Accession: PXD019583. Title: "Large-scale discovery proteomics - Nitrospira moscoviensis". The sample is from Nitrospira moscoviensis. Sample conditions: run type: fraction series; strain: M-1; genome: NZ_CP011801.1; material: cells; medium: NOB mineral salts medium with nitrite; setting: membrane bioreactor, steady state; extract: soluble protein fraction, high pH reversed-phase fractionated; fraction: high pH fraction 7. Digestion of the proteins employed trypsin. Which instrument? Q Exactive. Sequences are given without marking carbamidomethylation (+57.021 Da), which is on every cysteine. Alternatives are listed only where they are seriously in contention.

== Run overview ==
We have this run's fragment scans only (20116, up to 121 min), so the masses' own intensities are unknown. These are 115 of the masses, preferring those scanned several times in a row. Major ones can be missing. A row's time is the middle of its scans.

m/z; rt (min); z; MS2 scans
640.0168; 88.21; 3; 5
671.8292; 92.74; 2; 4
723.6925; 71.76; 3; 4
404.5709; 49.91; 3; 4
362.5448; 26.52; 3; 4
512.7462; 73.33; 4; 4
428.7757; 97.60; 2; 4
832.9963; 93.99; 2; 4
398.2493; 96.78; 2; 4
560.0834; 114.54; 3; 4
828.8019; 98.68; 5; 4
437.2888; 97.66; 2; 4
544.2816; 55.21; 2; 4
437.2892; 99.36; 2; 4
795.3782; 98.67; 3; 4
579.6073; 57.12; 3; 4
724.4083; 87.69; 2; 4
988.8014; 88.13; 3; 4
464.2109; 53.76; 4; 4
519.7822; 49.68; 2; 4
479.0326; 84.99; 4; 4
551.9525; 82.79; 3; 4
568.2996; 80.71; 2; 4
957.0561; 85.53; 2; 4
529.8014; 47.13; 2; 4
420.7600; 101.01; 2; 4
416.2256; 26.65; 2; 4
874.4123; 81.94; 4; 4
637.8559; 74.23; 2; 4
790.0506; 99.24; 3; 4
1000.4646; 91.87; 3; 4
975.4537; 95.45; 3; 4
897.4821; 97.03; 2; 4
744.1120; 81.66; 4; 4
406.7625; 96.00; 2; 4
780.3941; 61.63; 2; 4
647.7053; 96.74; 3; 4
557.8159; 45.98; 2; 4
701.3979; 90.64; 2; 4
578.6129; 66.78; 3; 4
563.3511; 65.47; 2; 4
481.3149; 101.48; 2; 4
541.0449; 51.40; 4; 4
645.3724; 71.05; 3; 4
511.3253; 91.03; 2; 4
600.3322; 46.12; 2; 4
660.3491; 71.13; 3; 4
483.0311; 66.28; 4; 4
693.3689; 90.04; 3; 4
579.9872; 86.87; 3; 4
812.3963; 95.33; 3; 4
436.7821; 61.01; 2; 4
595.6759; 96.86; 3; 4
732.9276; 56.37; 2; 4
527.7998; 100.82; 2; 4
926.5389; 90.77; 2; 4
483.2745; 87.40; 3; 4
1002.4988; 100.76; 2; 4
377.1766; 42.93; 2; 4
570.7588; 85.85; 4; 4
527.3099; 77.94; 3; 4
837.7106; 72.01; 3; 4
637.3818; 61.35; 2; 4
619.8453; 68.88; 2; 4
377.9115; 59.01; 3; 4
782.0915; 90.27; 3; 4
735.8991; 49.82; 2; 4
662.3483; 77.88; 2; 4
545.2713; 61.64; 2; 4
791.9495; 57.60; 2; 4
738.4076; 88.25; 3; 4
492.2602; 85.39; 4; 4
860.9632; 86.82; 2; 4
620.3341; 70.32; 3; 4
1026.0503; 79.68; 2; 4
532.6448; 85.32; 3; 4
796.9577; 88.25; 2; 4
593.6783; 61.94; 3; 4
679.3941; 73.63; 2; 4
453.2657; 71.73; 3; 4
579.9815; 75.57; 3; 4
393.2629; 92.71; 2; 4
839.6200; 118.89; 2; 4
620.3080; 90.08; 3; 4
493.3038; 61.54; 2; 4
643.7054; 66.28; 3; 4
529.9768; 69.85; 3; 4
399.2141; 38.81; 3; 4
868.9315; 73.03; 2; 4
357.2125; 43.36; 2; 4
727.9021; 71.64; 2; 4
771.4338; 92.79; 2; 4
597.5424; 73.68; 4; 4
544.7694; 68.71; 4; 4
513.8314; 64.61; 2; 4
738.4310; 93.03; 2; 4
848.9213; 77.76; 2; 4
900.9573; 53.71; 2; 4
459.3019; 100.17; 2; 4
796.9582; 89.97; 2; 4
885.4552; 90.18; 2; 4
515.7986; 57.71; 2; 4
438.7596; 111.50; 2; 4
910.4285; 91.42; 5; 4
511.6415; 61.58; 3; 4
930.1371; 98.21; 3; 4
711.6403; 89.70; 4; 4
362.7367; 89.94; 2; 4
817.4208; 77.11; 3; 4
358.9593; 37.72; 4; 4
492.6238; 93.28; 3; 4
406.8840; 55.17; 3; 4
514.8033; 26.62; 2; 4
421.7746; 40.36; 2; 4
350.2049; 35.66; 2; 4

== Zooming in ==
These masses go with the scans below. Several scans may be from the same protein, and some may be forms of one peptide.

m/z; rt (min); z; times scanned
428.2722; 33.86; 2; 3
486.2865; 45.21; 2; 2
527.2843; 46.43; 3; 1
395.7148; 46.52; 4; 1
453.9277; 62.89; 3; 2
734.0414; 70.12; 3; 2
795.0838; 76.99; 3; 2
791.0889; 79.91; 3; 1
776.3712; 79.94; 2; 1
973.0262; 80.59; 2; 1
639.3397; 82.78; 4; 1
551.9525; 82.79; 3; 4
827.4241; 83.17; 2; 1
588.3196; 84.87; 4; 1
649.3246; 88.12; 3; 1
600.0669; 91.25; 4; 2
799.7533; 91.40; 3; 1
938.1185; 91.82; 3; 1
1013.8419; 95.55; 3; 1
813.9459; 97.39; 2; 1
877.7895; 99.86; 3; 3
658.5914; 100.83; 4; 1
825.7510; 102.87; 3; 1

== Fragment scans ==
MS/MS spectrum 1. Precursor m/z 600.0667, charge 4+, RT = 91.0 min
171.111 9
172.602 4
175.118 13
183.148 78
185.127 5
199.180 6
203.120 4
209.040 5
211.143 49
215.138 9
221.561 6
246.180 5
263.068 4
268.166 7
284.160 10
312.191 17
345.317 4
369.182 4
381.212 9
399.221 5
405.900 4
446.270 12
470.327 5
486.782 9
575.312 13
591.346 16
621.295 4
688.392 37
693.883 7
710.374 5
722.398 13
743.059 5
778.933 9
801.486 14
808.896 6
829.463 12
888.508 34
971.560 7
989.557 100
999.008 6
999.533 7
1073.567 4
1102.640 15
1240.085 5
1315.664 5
Candidate: GIVMSDHTLGSIVDQSIAELRR, probable, 90%
Source protein: Putative helicase (NITMOv2_3787, A0A0K2GGT4)
Fragment ions:
171.111 9 b2
172.602 4 none
175.118 13 y1
183.148 78 none
185.127 5 none
199.180 6 none
203.120 4 none
209.040 5 none
211.143 49 none
215.138 9 none
221.561 6 none
246.180 5 none
263.068 4 none
268.166 7 none
284.160 10 none
312.191 17 none
345.317 4 none
369.182 4 none
381.212 9 none
399.221 5 none
405.900 4 none
446.270 12 none
470.327 5 none
486.782 9 y8++
575.312 13 none
591.346 16 none
621.295 4 none
688.392 37 none
693.883 7 y12++
710.374 5 none
722.398 13 y13++
743.059 5 y20+++
778.933 9 y14++
801.486 14 none
808.896 6 none
829.463 12 y15++
888.508 34 none
971.560 7 none
989.557 100 none
999.008 6 y18++
999.533 7 none
1073.567 4 none
1102.640 15 none
1240.085 5 none
1315.664 5 none

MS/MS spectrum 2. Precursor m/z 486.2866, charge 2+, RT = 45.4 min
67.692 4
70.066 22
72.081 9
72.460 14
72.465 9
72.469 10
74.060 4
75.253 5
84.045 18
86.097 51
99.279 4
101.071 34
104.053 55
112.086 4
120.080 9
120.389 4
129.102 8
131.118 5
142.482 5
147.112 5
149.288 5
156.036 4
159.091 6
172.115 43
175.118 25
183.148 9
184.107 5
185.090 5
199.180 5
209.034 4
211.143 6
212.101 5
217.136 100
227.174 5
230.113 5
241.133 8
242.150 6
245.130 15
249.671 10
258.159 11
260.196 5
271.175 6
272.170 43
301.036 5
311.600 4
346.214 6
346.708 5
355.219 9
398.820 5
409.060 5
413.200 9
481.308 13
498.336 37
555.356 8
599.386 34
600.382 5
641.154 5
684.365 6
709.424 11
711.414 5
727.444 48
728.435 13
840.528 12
Candidate: MLQTPLIR, confident, 99%
Source protein: Aminomethyltransferase (gcvT, A0A0K2G6S5)
Fragment ions:
67.692 4 none
70.066 22 imm(P)
72.081 9 none
72.460 14 none
72.465 9 none
72.469 10 none
74.060 4 imm(T)
75.253 5 none
84.045 18 imm(Q-NH3)
86.097 51 imm(L/I)
99.279 4 none
101.071 34 imm(Q)
104.053 55 imm(M)
112.086 4 imm(R-NH3)
120.080 9 none
120.389 4 none
129.102 8 none
131.118 5 none
142.482 5 none
147.112 5 none
149.288 5 none
156.036 4 none
159.091 6 none
172.115 43 none
175.118 25 y1
183.148 9 int PL-CO
184.107 5 none
185.090 5 none
199.180 5 int LI-CO
209.034 4 none
211.143 6 int PL
212.101 5 int QT-H2O
217.136 100 a2
227.174 5 int LI
230.113 5 int QT
241.133 8 none
242.150 6 int LQ
245.130 15 b2
249.671 10 y4++
258.159 11 none
260.196 5 none
271.175 6 y2-NH3
272.170 43 none
301.036 5 none
311.600 4 none
346.214 6 none
346.708 5 none
355.219 9 y6-H2O++
398.820 5 none
409.060 5 none
413.200 9 none
481.308 13 y4-NH3
498.336 37 y4
555.356 8 none
599.386 34 y5
600.382 5 none
641.154 5 none
684.365 6 b6
709.424 11 y6-H2O
711.414 5 none
727.444 48 y6
728.435 13 none
840.528 12 y7

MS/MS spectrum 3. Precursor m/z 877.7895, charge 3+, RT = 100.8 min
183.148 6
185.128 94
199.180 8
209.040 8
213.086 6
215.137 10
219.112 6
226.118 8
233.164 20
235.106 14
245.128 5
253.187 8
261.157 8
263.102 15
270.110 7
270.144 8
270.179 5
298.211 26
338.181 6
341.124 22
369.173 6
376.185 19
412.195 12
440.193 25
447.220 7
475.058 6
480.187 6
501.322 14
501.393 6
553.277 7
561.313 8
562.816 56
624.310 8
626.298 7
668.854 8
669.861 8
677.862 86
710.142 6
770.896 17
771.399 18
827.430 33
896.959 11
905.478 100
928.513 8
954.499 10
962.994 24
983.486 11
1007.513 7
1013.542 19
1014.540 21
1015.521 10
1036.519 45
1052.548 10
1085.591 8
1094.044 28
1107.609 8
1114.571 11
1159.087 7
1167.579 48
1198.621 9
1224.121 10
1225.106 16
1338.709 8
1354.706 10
Candidate: ALIFDFDGVIADTEPLHFEGLRR, confident, 99%
Source protein: Putative beta-phosphoglucomutase (NITMOv2_1428, A0A0K2GA83)
Fragment ions:
183.148 6 none
185.128 94 b2
199.180 8 none
209.040 8 none
213.086 6 none
215.137 10 none
219.112 6 none
226.118 8 none
233.164 20 int IF-CO
235.106 14 int FD-CO
245.128 5 none
253.187 8 none
261.157 8 int IF
263.102 15 int FD
270.110 7 none
270.144 8 none
270.179 5 int GVI
298.211 26 b3
338.181 6 none
341.124 22 none
369.173 6 none
376.185 19 int IFD
412.195 12 none
440.193 25 none
447.220 7 int FEGL
475.058 6 none
480.187 6 none
501.322 14 y4
501.393 6 none
553.277 7 none
561.313 8 none
562.816 56 y9++
624.310 8 int PLHFE
626.298 7 none
668.854 8 y11-H2O++
669.861 8 none
677.862 86 y11++
710.142 6 none
770.896 17 y13++
771.399 18 y13++ isotope
827.430 33 y14++
896.959 11 y16-NH3++
905.478 100 y16++
928.513 8 none
954.499 10 none
962.994 24 y17++
983.486 11 none
1007.513 7 none
1013.542 19 none
1014.540 21 none
1015.521 10 none
1036.519 45 y18++
1052.548 10 none
1085.591 8 none
1094.044 28 y19++
1107.609 8 y9-NH3
1114.571 11 none
1159.087 7 none
1167.579 48 y20++
1198.621 9 none
1224.121 10 y21++
1225.106 16 none
1338.709 8 none
1354.706 10 y11

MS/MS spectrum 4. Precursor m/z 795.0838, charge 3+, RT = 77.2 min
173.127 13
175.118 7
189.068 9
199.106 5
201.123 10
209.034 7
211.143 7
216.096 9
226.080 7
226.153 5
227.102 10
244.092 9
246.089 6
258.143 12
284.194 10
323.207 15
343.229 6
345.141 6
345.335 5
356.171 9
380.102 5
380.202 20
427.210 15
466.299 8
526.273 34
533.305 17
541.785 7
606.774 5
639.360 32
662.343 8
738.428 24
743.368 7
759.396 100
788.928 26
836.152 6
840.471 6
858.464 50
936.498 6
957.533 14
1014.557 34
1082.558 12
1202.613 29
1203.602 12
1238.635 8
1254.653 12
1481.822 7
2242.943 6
Candidate: AFHAVIVTNEVGMGVVPETSLGR, confident, 99%
Source protein: Adenosylcobinamide kinase (cobP, A0A0K2GAN4)
Fragment ions:
173.127 13 int VT-CO
175.118 7 y1
189.068 9 int GM
199.106 5 int PE-CO
201.123 10 int VT
209.034 7 none
211.143 7 none
216.096 9 int TN
226.080 7 int NE-H2O
226.153 5 none
227.102 10 int PE
244.092 9 int NE
246.089 6 int GMG
258.143 12 int SLG
284.194 10 int AVI
323.207 15 none
343.229 6 none
345.141 6 int TNE
345.335 5 none
356.171 9 b3
380.102 5 none
380.202 20 y7++
427.210 15 b4
466.299 8 none
526.273 34 b5
533.305 17 y5
541.785 7 b10++
606.774 5 none
639.360 32 b6
662.343 8 y6
738.428 24 b7
743.368 7 none
759.396 100 y7
788.928 26 none
836.152 6 none
840.471 6 none
858.464 50 y8
936.498 6 b9-NH3
957.533 14 y9
1014.557 34 y10
1082.558 12 b10
1202.613 29 y12
1203.602 12 none
1238.635 8 b12
1254.653 12 none
1481.822 7 none
2242.943 6 none

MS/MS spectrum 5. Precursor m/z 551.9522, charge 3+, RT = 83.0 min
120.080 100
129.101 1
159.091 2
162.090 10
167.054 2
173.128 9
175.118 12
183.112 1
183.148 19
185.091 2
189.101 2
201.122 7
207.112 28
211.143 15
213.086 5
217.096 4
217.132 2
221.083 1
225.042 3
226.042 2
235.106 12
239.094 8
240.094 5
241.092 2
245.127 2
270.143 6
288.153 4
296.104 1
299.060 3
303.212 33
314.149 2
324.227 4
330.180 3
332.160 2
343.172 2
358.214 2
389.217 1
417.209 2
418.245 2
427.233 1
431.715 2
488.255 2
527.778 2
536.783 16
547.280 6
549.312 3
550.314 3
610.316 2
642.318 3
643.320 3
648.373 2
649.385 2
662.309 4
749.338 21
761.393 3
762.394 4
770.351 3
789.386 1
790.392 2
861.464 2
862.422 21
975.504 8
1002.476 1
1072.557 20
Candidate: FSLSFPLLSDEDKR, confident, 99%
Source protein: thioredoxin-dependent peroxiredoxin (bcp, A0A0K2GAH9)
Fragment ions:
120.080 100 imm(F)
129.101 1 none
159.091 2 none
162.090 10 none
167.054 2 none
173.128 9 int SL-CO
175.118 12 y1
183.112 1 int SL-H2O
183.148 19 int PL-CO
185.091 2 none
189.101 2 none
201.122 7 int SL
207.112 28 a2
211.143 15 int PL
213.086 5 none
217.096 4 b2-H2O
217.132 2 int FP-CO
221.083 1 none
225.042 3 none
226.042 2 none
235.106 12 b2
239.094 8 none
240.094 5 none
241.092 2 none
245.127 2 int FP
270.143 6 int SLS-H2O
288.153 4 int SLS
296.104 1 none
299.060 3 none
303.212 33 y2
314.149 2 int SFP-H2O
324.227 4 int PLL
330.180 3 b3-H2O
332.160 2 int SFP
343.172 2 none
358.214 2 none
389.217 1 none
417.209 2 b4-H2O
418.245 2 none
427.233 1 none
431.715 2 y7++
488.255 2 y8++
527.778 2 y9-H2O++
536.783 16 y9++
547.280 6 y4
549.312 3 none
550.314 3 none
610.316 2 y10++
642.318 3 none
643.320 3 none
648.373 2 none
649.385 2 none
662.309 4 y5
749.338 21 y6
761.393 3 none
762.394 4 none
770.351 3 none
789.386 1 none
790.392 2 none
861.464 2 none
862.422 21 y7
975.504 8 y8
1002.476 1 none
1072.557 20 y9

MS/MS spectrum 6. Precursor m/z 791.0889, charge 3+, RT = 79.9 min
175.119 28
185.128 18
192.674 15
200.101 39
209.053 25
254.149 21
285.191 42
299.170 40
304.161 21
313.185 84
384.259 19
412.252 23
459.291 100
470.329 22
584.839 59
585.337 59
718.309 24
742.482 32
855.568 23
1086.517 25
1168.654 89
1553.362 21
Candidate: AICDRNWGLGSDGILALVPSKK isolated at M+1, possible, 60%
Source protein: Diaminopimelate epimerase (dapF, A0A0K2G7Y1), if the peptide is right
Fragment ions:
175.119 28 none
185.128 18 b2
192.674 15 none
200.101 39 none
209.053 25 none
254.149 21 none
285.191 42 none
299.170 40 none
304.161 21 none
313.185 84 int PSK
384.259 19 none
412.252 23 none
459.291 100 y4
470.329 22 none
584.839 59 none
585.337 59 none
718.309 24 none
742.482 32 y7
855.568 23 y8
1086.517 25 b9
1168.654 89 none
1553.362 21 none

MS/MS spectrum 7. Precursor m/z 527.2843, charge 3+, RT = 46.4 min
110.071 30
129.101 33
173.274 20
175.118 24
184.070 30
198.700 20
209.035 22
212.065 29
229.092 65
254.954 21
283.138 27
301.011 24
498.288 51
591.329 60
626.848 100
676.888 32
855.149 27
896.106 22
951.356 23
Candidate: NNVAWTIAELHRR, probable, 90%
Source protein: Putative helicase (NITMOv2_3787, A0A0K2GGT4)
Fragment ions:
110.071 30 imm(H)
129.101 33 none
173.274 20 none
175.118 24 y1
184.070 30 none
198.700 20 none
209.035 22 none
212.065 29 b2-NH3
229.092 65 b2
254.954 21 none
283.138 27 none
301.011 24 none
498.288 51 y8++
591.329 60 y9++
626.848 100 y10++
676.888 32 none
855.149 27 none
896.106 22 none
951.356 23 none

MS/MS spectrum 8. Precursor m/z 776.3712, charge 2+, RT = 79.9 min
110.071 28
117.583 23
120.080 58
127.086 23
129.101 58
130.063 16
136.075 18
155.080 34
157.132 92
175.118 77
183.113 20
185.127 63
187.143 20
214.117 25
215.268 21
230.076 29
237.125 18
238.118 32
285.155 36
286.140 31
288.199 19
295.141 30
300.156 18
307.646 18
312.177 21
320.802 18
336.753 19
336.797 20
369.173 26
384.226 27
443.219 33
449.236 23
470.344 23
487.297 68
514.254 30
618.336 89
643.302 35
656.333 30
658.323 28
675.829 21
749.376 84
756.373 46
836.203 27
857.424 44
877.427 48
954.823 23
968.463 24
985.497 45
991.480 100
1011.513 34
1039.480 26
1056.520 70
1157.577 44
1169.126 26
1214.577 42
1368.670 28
Candidate: LADNFNQMMAQLR, confident, 99%
Source protein: histidine kinase (NITMOv2_2503, A0A0K2GD94)
Fragment ions:
110.071 28 none
117.583 23 none
120.080 58 imm(F)
127.086 23 none
129.101 58 none
130.063 16 none
136.075 18 none
155.080 34 none
157.132 92 a2
175.118 77 y1
183.113 20 none
185.127 63 b2
187.143 20 none
214.117 25 none
215.268 21 none
230.076 29 none
237.125 18 none
238.118 32 none
285.155 36 none
286.140 31 none
288.199 19 y2
295.141 30 none
300.156 18 b3
307.646 18 none
312.177 21 none
320.802 18 none
336.753 19 none
336.797 20 none
369.173 26 none
384.226 27 none
443.219 33 none
449.236 23 none
470.344 23 none
487.297 68 y4
514.254 30 none
618.336 89 y5
643.302 35 none
656.333 30 none
658.323 28 none
675.829 21 none
749.376 84 y6
756.373 46 none
836.203 27 none
857.424 44 none
877.427 48 y7
954.823 23 none
968.463 24 none
985.497 45 none
991.480 100 y8
1011.513 34 none
1039.480 26 none
1056.520 70 none
1157.577 44 none
1169.126 26 none
1214.577 42 none
1368.670 28 none

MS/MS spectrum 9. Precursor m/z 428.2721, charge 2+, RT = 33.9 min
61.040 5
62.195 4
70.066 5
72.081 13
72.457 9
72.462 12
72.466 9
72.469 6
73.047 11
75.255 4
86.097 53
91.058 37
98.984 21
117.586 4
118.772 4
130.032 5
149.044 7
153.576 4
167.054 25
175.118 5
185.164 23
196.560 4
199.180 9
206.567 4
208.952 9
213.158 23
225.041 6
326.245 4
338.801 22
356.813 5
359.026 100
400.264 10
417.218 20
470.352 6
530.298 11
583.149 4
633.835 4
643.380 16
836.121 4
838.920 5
Candidate: IVLIGGGAR, confident, 99%
Source protein: Adenosylcobinamide kinase (cobP, A0A0K2GAN4)
Fragment ions:
61.040 5 none
62.195 4 none
70.066 5 none
72.081 13 imm(V)
72.457 9 none
72.462 12 none
72.466 9 none
72.469 6 none
73.047 11 none
75.255 4 none
86.097 53 imm(L/I)
91.058 37 none
98.984 21 none
117.586 4 none
118.772 4 none
130.032 5 none
149.044 7 none
153.576 4 none
167.054 25 none
175.118 5 y1
185.164 23 a2
196.560 4 none
199.180 9 none
206.567 4 none
208.952 9 none
213.158 23 b2
225.041 6 none
326.245 4 b3
338.801 22 none
356.813 5 none
359.026 100 none
400.264 10 none
417.218 20 y5
470.352 6 none
530.298 11 y6
583.149 4 none
633.835 4 none
643.380 16 y7
836.121 4 none
838.920 5 none

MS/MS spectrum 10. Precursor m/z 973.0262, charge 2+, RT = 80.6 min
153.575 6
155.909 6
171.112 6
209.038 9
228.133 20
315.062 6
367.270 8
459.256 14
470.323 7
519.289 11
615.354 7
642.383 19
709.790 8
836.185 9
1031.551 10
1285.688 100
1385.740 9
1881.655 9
Candidate: GIGLGYVPSPYAQPGTVLR, possible, 60%
Source protein: Aminomethyltransferase (gcvT, A0A0K2G6S5), if the peptide is right
Fragment ions:
153.575 6 none
155.909 6 none
171.112 6 b2
209.038 9 none
228.133 20 b3
315.062 6 none
367.270 8 none
459.256 14 none
470.323 7 none
519.289 11 none
615.354 7 none
642.383 19 y6
709.790 8 none
836.185 9 none
1031.551 10 none
1285.688 100 y12
1385.740 9 none
1881.655 9 none

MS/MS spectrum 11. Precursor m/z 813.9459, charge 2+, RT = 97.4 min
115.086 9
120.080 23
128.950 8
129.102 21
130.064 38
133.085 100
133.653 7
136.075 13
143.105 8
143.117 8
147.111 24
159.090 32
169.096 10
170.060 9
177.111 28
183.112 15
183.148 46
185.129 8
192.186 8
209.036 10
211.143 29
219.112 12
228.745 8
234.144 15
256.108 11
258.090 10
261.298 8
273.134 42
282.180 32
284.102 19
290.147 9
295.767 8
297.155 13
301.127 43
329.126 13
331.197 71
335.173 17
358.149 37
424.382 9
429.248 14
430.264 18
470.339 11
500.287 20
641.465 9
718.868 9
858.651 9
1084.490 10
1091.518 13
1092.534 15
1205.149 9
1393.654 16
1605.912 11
Candidate: NWGLGSDGILALVPSK, probable, 85%
Source protein: Diaminopimelate epimerase (dapF, A0A0K2G7Y1)
Fragment ions:
115.086 9 none
120.080 23 none
128.950 8 none
129.102 21 y1-H2O
130.064 38 none
133.085 100 none
133.653 7 none
136.075 13 none
143.105 8 none
143.117 8 none
147.111 24 y1
159.090 32 imm(W)
169.096 10 none
170.060 9 none
177.111 28 none
183.112 15 none
183.148 46 none
185.129 8 none
192.186 8 none
209.036 10 none
211.143 29 none
219.112 12 none
228.745 8 none
234.144 15 y2
256.108 11 none
258.090 10 none
261.298 8 none
273.134 42 a2
282.180 32 none
284.102 19 b2-NH3
290.147 9 none
295.767 8 none
297.155 13 none
301.127 43 b2
329.126 13 none
331.197 71 y3
335.173 17 none
358.149 37 b3
424.382 9 none
429.248 14 none
430.264 18 y4
470.339 11 none
500.287 20 none
641.465 9 none
718.868 9 none
858.651 9 none
1084.490 10 none
1091.518 13 none
1092.534 15 none
1205.149 9 none
1393.654 16 none
1605.912 11 none

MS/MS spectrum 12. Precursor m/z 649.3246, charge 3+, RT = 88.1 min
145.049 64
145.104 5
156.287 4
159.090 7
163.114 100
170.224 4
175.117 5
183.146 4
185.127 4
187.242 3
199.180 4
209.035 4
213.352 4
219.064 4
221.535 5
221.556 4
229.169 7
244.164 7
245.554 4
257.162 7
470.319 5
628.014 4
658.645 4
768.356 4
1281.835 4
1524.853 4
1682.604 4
Candidate: none found

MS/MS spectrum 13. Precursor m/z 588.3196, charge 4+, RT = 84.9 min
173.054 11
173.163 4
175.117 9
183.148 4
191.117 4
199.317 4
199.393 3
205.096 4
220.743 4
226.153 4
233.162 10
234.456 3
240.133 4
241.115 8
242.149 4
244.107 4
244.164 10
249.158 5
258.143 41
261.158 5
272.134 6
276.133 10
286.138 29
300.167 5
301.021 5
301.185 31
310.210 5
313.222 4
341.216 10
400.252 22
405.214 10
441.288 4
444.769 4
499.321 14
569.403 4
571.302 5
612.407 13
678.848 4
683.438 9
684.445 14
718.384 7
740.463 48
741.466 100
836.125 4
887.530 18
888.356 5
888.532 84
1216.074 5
Candidate: not identified

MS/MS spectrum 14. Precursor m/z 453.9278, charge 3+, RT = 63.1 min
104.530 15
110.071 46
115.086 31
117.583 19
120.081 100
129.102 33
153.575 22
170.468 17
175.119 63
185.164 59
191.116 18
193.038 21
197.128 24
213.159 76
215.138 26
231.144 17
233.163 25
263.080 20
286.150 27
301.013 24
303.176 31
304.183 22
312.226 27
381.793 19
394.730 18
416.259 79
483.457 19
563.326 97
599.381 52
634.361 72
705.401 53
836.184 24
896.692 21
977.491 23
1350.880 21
Candidate: VLVAGSGAAAFLQR, confident, 99%
Source protein: Aminomethyltransferase (gcvT, A0A0K2G6S5)
Fragment ions:
104.530 15 none
110.071 46 none
115.086 31 none
117.583 19 none
120.081 100 imm(F)
129.102 33 none
153.575 22 none
170.468 17 none
175.119 63 y1
185.164 59 a2
191.116 18 none
193.038 21 none
197.128 24 none
213.159 76 b2
215.138 26 none
231.144 17 none
233.163 25 none
263.080 20 none
286.150 27 y2-NH3
301.013 24 none
303.176 31 y2
304.183 22 none
312.226 27 b3
381.793 19 none
394.730 18 none
416.259 79 y3
483.457 19 none
563.326 97 y4
599.381 52 none
634.361 72 y5
705.401 53 y6
836.184 24 none
896.692 21 none
977.491 23 none
1350.880 21 none

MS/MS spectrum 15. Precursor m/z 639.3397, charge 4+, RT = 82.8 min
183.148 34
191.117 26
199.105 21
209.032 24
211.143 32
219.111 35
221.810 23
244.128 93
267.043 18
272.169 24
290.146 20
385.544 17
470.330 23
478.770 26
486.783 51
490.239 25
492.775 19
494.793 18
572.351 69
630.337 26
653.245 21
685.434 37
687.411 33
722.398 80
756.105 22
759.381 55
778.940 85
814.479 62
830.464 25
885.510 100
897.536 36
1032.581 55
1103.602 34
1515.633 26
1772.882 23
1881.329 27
Candidate: RGIVMSDHTLGSIVDQSIAELRR isolated at M+1, possible, 60%
Source protein: Putative helicase (NITMOv2_3787, A0A0K2GGT4), if the peptide is right
Fragment ions:
183.148 34 none
191.117 26 none
199.105 21 none
209.032 24 none
211.143 32 none
219.111 35 none
221.810 23 none
244.128 93 none
267.043 18 none
272.169 24 none
290.146 20 none
385.544 17 none
470.330 23 none
478.770 26 none
486.783 51 y8++
490.239 25 b9-H2O++
492.775 19 none
494.793 18 none
572.351 69 none
630.337 26 none
653.245 21 none
685.434 37 none
687.411 33 none
722.398 80 y13++
756.105 22 none
759.381 55 b7
778.940 85 y14++
814.479 62 none
830.464 25 none
885.510 100 none
897.536 36 none
1032.581 55 none
1103.602 34 none
1515.633 26 none
1772.882 23 none
1881.329 27 none

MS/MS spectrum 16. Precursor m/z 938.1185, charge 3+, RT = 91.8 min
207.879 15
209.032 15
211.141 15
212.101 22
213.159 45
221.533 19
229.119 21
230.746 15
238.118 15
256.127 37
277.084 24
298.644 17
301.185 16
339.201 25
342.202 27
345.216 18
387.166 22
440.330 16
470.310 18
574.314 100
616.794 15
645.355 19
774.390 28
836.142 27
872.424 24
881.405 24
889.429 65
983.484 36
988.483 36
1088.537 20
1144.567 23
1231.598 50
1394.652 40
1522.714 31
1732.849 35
Candidate: LVEFAGWEM[Oxidation]PIQYSGVVDEYHAVR isolated at M+1, likely, 80%; else LVEFAGW[Oxidation]EMPIQYSGVVDEYHAVR isolated at M+1, unlikely, 10%
Same sequence; the site is what is uncertain.
Source protein: Aminomethyltransferase (gcvT, A0A0K2G6S5)
Fragment ions, assuming the first:
207.879 15 none
209.032 15 none
211.141 15 none
212.101 22 none
213.159 45 b2
221.533 19 none
229.119 21 int VE
230.746 15 none
238.118 15 none
256.127 37 none
277.084 24 int EM[Oxidation]
298.644 17 none
301.185 16 none
339.201 25 int PIQ
342.202 27 b3
345.216 18 none
387.166 22 none
440.330 16 none
470.310 18 none
574.314 100 none
616.794 15 none
645.355 19 y5
774.390 28 y6
836.142 27 none
872.424 24 none
881.405 24 none
889.429 65 y7
983.484 36 none
988.483 36 y8
1088.537 20 none
1144.567 23 y10
1231.598 50 y11
1394.652 40 y12
1522.714 31 y13
1732.849 35 y15

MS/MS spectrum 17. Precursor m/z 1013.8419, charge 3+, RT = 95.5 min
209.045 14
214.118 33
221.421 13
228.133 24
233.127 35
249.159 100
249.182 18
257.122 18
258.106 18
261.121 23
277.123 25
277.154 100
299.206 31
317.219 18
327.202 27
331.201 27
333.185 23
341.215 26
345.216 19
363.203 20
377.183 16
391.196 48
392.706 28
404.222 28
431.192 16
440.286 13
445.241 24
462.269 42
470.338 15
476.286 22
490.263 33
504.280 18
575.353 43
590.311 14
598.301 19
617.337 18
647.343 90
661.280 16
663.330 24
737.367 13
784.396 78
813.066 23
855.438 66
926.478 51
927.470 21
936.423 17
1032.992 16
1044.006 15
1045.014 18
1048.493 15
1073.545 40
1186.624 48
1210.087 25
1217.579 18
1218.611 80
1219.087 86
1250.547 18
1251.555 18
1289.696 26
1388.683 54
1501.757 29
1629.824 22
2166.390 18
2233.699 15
Candidate: no peptide assigned

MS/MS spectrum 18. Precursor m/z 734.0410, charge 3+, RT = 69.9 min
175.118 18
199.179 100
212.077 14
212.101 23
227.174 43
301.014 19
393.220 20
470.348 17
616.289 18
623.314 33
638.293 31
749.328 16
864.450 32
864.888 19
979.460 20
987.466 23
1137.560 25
Candidate: IIASALNQDHCIQITEAFR, probable, 90%
Source protein: Putative helicase (NITMOv2_3787, A0A0K2GGT4)
Fragment ions:
175.118 18 y1
199.179 100 a2
212.077 14 none
212.101 23 none
227.174 43 b2
301.014 19 none
393.220 20 y3
470.348 17 none
616.289 18 none
623.314 33 y5
638.293 31 none
749.328 16 none
864.450 32 y7
864.888 19 none
979.460 20 none
987.466 23 y17++
1137.560 25 y9

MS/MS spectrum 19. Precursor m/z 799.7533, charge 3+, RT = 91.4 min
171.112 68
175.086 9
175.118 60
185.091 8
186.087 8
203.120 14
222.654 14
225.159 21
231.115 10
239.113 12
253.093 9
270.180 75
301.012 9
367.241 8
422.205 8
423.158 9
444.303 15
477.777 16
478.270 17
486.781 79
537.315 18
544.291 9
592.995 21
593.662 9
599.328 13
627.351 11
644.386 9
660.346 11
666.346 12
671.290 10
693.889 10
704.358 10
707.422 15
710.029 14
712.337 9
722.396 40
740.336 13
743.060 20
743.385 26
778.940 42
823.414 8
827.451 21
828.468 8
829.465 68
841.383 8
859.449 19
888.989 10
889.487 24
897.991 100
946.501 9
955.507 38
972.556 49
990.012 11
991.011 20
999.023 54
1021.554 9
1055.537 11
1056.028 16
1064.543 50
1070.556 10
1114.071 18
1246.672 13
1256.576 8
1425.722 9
Same neutral mass as scan 1, at another charge and at about the same time. Recurring here: that scan's b2, y1, y8++, y12++, y13++, y14++, y15++ and y18++.
Candidate: GIVMSDHTLGSIVDQSIAELRR, confident, 99%
Source protein: Putative helicase (NITMOv2_3787, A0A0K2GGT4)
Fragment ions:
171.112 68 b2
175.086 9 none
175.118 60 y1
185.091 8 none
186.087 8 none
203.120 14 int VM-CO
222.654 14 y3++
225.159 21 none
231.115 10 int VM
239.113 12 int HT
253.093 9 int DH
270.180 75 b3
301.012 9 none
367.241 8 none
422.205 8 none
423.158 9 none
444.303 15 y3
477.777 16 y8-H2O++
478.270 17 y8-NH3++
486.781 79 y8++
537.315 18 none
544.291 9 y9++
592.995 21 none
593.662 9 none
599.328 13 none
627.351 11 y5-NH3
644.386 9 y5
660.346 11 none
666.346 12 none
671.290 10 none
693.889 10 y12++
704.358 10 none
707.422 15 none
710.029 14 y19+++
712.337 9 a7
722.396 40 y13++
740.336 13 b7
743.060 20 none
743.385 26 none
778.940 42 y14++
823.414 8 none
827.451 21 none
828.468 8 none
829.465 68 y15++
841.383 8 b8
859.449 19 none
888.989 10 y16-H2O++
889.487 24 y16-NH3++
897.991 100 y16++
946.501 9 y17-H2O++
955.507 38 y17++
972.556 49 y8
990.012 11 y18-H2O++
991.011 20 none
999.023 54 y18++
1021.554 9 none
1055.537 11 y19-H2O++
1056.028 16 y19-NH3++
1064.543 50 y19++
1070.556 10 y9-NH3
1114.071 18 y20++
1246.672 13 none
1256.576 8 none
1425.722 9 none

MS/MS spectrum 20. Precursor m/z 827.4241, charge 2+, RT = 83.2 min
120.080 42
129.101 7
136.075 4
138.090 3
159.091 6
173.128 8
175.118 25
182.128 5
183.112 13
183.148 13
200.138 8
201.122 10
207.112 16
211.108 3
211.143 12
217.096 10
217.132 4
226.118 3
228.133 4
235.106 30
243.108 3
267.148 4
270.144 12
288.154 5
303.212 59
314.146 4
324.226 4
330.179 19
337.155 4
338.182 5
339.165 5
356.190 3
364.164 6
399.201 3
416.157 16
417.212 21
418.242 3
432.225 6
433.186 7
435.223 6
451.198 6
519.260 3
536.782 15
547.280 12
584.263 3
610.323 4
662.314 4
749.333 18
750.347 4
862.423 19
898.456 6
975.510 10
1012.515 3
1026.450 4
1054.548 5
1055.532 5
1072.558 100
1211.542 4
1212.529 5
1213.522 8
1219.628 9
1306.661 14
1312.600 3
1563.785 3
The same neutral mass as scan 5, in a different charge state and at about the same time. Shared peaks include that scan's y4, y5, y6, y7, y8, y9, y9++ and y10++.
Candidate: FSLSFPLLSDEDKR, confident, 99%
Source protein: thioredoxin-dependent peroxiredoxin (bcp, A0A0K2GAH9)
Fragment ions:
120.080 42 imm(F)
129.101 7 none
136.075 4 none
138.090 3 none
159.091 6 none
173.128 8 int SL-CO
175.118 25 y1
182.128 5 none
183.112 13 int SL-H2O
183.148 13 int PL-CO
200.138 8 none
201.122 10 int SL
207.112 16 a2
211.108 3 none
211.143 12 int PL
217.096 10 b2-H2O
217.132 4 none
226.118 3 none
228.133 4 none
235.106 30 b2
243.108 3 none
267.148 4 none
270.144 12 int SLS-H2O
288.154 5 int SLS
303.212 59 y2
314.146 4 none
324.226 4 int PLL
330.179 19 b3-H2O
337.155 4 none
338.182 5 none
339.165 5 none
356.190 3 none
364.164 6 none
399.201 3 none
416.157 16 none
417.212 21 b4-H2O
418.242 3 y3
432.225 6 none
433.186 7 none
435.223 6 b4
451.198 6 none
519.260 3 none
536.782 15 y9++
547.280 12 y4
584.263 3 none
610.323 4 y10++
662.314 4 y5
749.333 18 y6
750.347 4 none
862.423 19 y7
898.456 6 none
975.510 10 y8
1012.515 3 none
1026.450 4 none
1054.548 5 y9-H2O
1055.532 5 y9-NH3
1072.558 100 y9
1211.542 4 none
1212.529 5 none
1213.522 8 none
1219.628 9 y10
1306.661 14 y11
1312.600 3 none
1563.785 3 none

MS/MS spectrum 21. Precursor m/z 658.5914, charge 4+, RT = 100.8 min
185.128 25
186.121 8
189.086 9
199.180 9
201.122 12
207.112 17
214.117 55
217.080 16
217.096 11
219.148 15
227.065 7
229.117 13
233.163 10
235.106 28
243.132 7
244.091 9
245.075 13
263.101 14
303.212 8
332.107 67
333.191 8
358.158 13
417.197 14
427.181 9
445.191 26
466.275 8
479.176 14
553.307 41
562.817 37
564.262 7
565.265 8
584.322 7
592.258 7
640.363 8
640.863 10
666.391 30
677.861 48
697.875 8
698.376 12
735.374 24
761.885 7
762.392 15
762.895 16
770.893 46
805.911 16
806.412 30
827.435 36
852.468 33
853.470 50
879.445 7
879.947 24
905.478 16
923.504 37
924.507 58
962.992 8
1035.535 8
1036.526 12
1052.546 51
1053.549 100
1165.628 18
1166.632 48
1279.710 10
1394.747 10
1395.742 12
The same neutral mass as scan 3, in a different charge state and at about the same time. Shared peaks include scan 3's b2, y9++, y11++, y13++, y14++, y16++, y17++ and y18++.
Candidate: ALIFDFDGVIADTEPLHFEGLRR, probable, 90%
Source protein: Putative beta-phosphoglucomutase (NITMOv2_1428, A0A0K2GA83)
Fragment ions:
185.128 25 b2
186.121 8 none
189.086 9 none
199.180 9 none
201.122 12 none
207.112 17 none
214.117 55 none
217.080 16 none
217.096 11 none
219.148 15 none
227.065 7 none
229.117 13 none
233.163 10 none
235.106 28 none
243.132 7 none
244.091 9 none
245.075 13 none
263.101 14 none
303.212 8 none
332.107 67 none
333.191 8 none
358.158 13 none
417.197 14 none
427.181 9 none
445.191 26 none
466.275 8 none
479.176 14 none
553.307 41 none
562.817 37 y9++
564.262 7 none
565.265 8 none
584.322 7 none
592.258 7 none
640.363 8 none
640.863 10 none
666.391 30 none
677.861 48 y11++
697.875 8 none
698.376 12 none
735.374 24 y12++
761.885 7 y13-H2O++
762.392 15 none
762.895 16 none
770.893 46 y13++
805.911 16 none
806.412 30 none
827.435 36 y14++
852.468 33 none
853.470 50 none
879.445 7 none
879.947 24 none
905.478 16 y16++
923.504 37 none
924.507 58 none
962.992 8 y17++
1035.535 8 none
1036.526 12 y18++
1052.546 51 none
1053.549 100 none
1165.628 18 none
1166.632 48 none
1279.710 10 none
1394.747 10 none
1395.742 12 none

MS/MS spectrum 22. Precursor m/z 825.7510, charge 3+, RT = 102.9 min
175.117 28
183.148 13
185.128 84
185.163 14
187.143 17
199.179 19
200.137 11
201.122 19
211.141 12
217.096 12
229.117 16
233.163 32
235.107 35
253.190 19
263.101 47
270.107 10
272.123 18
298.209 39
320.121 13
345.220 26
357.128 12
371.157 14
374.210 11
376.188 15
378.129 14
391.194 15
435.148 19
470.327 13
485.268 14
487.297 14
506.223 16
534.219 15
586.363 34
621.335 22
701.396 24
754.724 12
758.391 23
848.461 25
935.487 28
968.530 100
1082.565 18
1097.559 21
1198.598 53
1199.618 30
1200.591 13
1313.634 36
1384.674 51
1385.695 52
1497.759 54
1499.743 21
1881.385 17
Against scan 3, the neutral mass is about 156.12 Da lighter. Shared peaks include that scan's b2 and b3. Moved by the same mass: that scan's y11 to 1198.598 (y10 here).
Candidate: ALIFDFDGVIADTEPLHFEGLR, confident, 99%
Source protein: Putative beta-phosphoglucomutase (NITMOv2_1428, A0A0K2GA83)
Fragment ions:
175.117 28 y1
183.148 13 int PL-CO
185.128 84 b2
185.163 14 none
187.143 17 none
199.179 19 none
200.137 11 none
201.122 19 none
211.141 12 int PL
217.096 12 none
229.117 16 none
233.163 32 none
235.107 35 int FD-CO
253.190 19 none
263.101 47 int FD
270.107 10 none
272.123 18 int DGV
298.209 39 b3
320.121 13 int FDG
345.220 26 y3
357.128 12 none
371.157 14 none
374.210 11 none
376.188 15 none
378.129 14 int DFD
391.194 15 none
435.148 19 int DFDG
470.327 13 none
485.268 14 none
487.297 14 none
506.223 16 none
534.219 15 none
586.363 34 none
621.335 22 y5
701.396 24 none
754.724 12 none
758.391 23 y6
848.461 25 none
935.487 28 none
968.530 100 y8
1082.565 18 none
1097.559 21 y9
1198.598 53 y10
1199.618 30 none
1200.591 13 none
1313.634 36 y11
1384.674 51 y12
1385.695 52 none
1497.759 54 y13
1499.743 21 none
1881.385 17 none

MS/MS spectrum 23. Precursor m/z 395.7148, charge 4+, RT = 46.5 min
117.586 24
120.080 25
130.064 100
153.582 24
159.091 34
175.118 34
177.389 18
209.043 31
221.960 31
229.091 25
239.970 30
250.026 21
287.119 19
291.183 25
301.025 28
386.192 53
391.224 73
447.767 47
Candidate: NNVAWTIAELHRR, probable, 90%
Source protein: Putative helicase (NITMOv2_3787, A0A0K2GGT4)
Fragment ions:
117.586 24 none
120.080 25 none
130.064 100 none
153.582 24 none
159.091 34 imm(W)
175.118 34 y1
177.389 18 none
209.043 31 none
221.960 31 none
229.091 25 b2
239.970 30 none
250.026 21 none
287.119 19 none
291.183 25 y4++
301.025 28 none
386.192 53 none
391.224 73 y6++
447.767 47 y7++

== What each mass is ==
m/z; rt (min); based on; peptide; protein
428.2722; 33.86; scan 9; IVLIGGGAR; cobP
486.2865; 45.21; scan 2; MLQTPLIR; gcvT
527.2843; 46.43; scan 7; NNVAWTIAELHRR; Putative helicase (A0A0K2GGT4)
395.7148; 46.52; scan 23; NNVAWTIAELHRR; Putative helicase (A0A0K2GGT4)
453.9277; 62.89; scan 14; VLVAGSGAAAFLQR; gcvT
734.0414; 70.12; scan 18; IIASALNQDHCIQITEAFR; Putative helicase (A0A0K2GGT4)
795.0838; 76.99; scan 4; AFHAVIVTNEVGMGVVPETSLGR; cobP
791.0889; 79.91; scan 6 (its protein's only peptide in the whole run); AICDRNWGLGSDGILALVPSKK isolated at M+1 (uncertain); dapF, if the peptide is right (rests on one peptide)
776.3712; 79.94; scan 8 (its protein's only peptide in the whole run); LADNFNQMMAQLR; histidine kinase (A0A0K2GD94) (rests on one peptide)
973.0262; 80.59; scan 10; GIGLGYVPSPYAQPGTVLR (uncertain); gcvT, if the peptide is right
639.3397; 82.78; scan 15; RGIVMSDHTLGSIVDQSIAELRR isolated at M+1 (uncertain); Putative helicase (A0A0K2GGT4), if the peptide is right
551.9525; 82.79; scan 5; FSLSFPLLSDEDKR; bcp
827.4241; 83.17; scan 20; FSLSFPLLSDEDKR; bcp
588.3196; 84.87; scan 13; unknown; -
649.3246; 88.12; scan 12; unknown; -
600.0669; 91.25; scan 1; GIVMSDHTLGSIVDQSIAELRR; Putative helicase (A0A0K2GGT4)
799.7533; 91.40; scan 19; GIVMSDHTLGSIVDQSIAELRR; Putative helicase (A0A0K2GGT4)
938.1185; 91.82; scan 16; LVEFAGWEM[Oxidation]PIQYSGVVDEYHAVR isolated at M+1 (site uncertain); gcvT
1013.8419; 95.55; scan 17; unknown; -
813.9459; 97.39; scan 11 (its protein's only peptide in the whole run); NWGLGSDGILALVPSK; dapF (rests on one peptide)
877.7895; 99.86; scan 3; ALIFDFDGVIADTEPLHFEGLRR; Putative beta-phosphoglucomutase (A0A0K2GA83)
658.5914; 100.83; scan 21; ALIFDFDGVIADTEPLHFEGLRR; Putative beta-phosphoglucomutase (A0A0K2GA83)
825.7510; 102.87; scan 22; ALIFDFDGVIADTEPLHFEGLR; Putative beta-phosphoglucomutase (A0A0K2GA83)

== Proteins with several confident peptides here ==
- Scans 1, 7, 18, 19 and 23: 3 peptides of Putative helicase (NITMOv2_3787, A0A0K2GGT4). These scans cover residues 254-275, 287-305 and 539-551 of its 593 residues. Scan 15 may belong here too.
- Scans 2, 14 and 16: 3 peptides of Aminomethyltransferase (gcvT, A0A0K2G6S5). These scans cover residues 1-8, 17-40 and 54-67 of its 367 residues. Scan 10 may belong here too.
- Scans 3, 21 and 22: 2 peptides of Putative beta-phosphoglucomutase (NITMOv2_1428, A0A0K2GA83). These scans cover residues 3-25 of its 228 residues.
- Scans 4 and 9: 2 peptides of Adenosylcobinamide kinase (cobP, A0A0K2GAN4). These scans cover residues 7-15 and 120-142 of its 187 residues.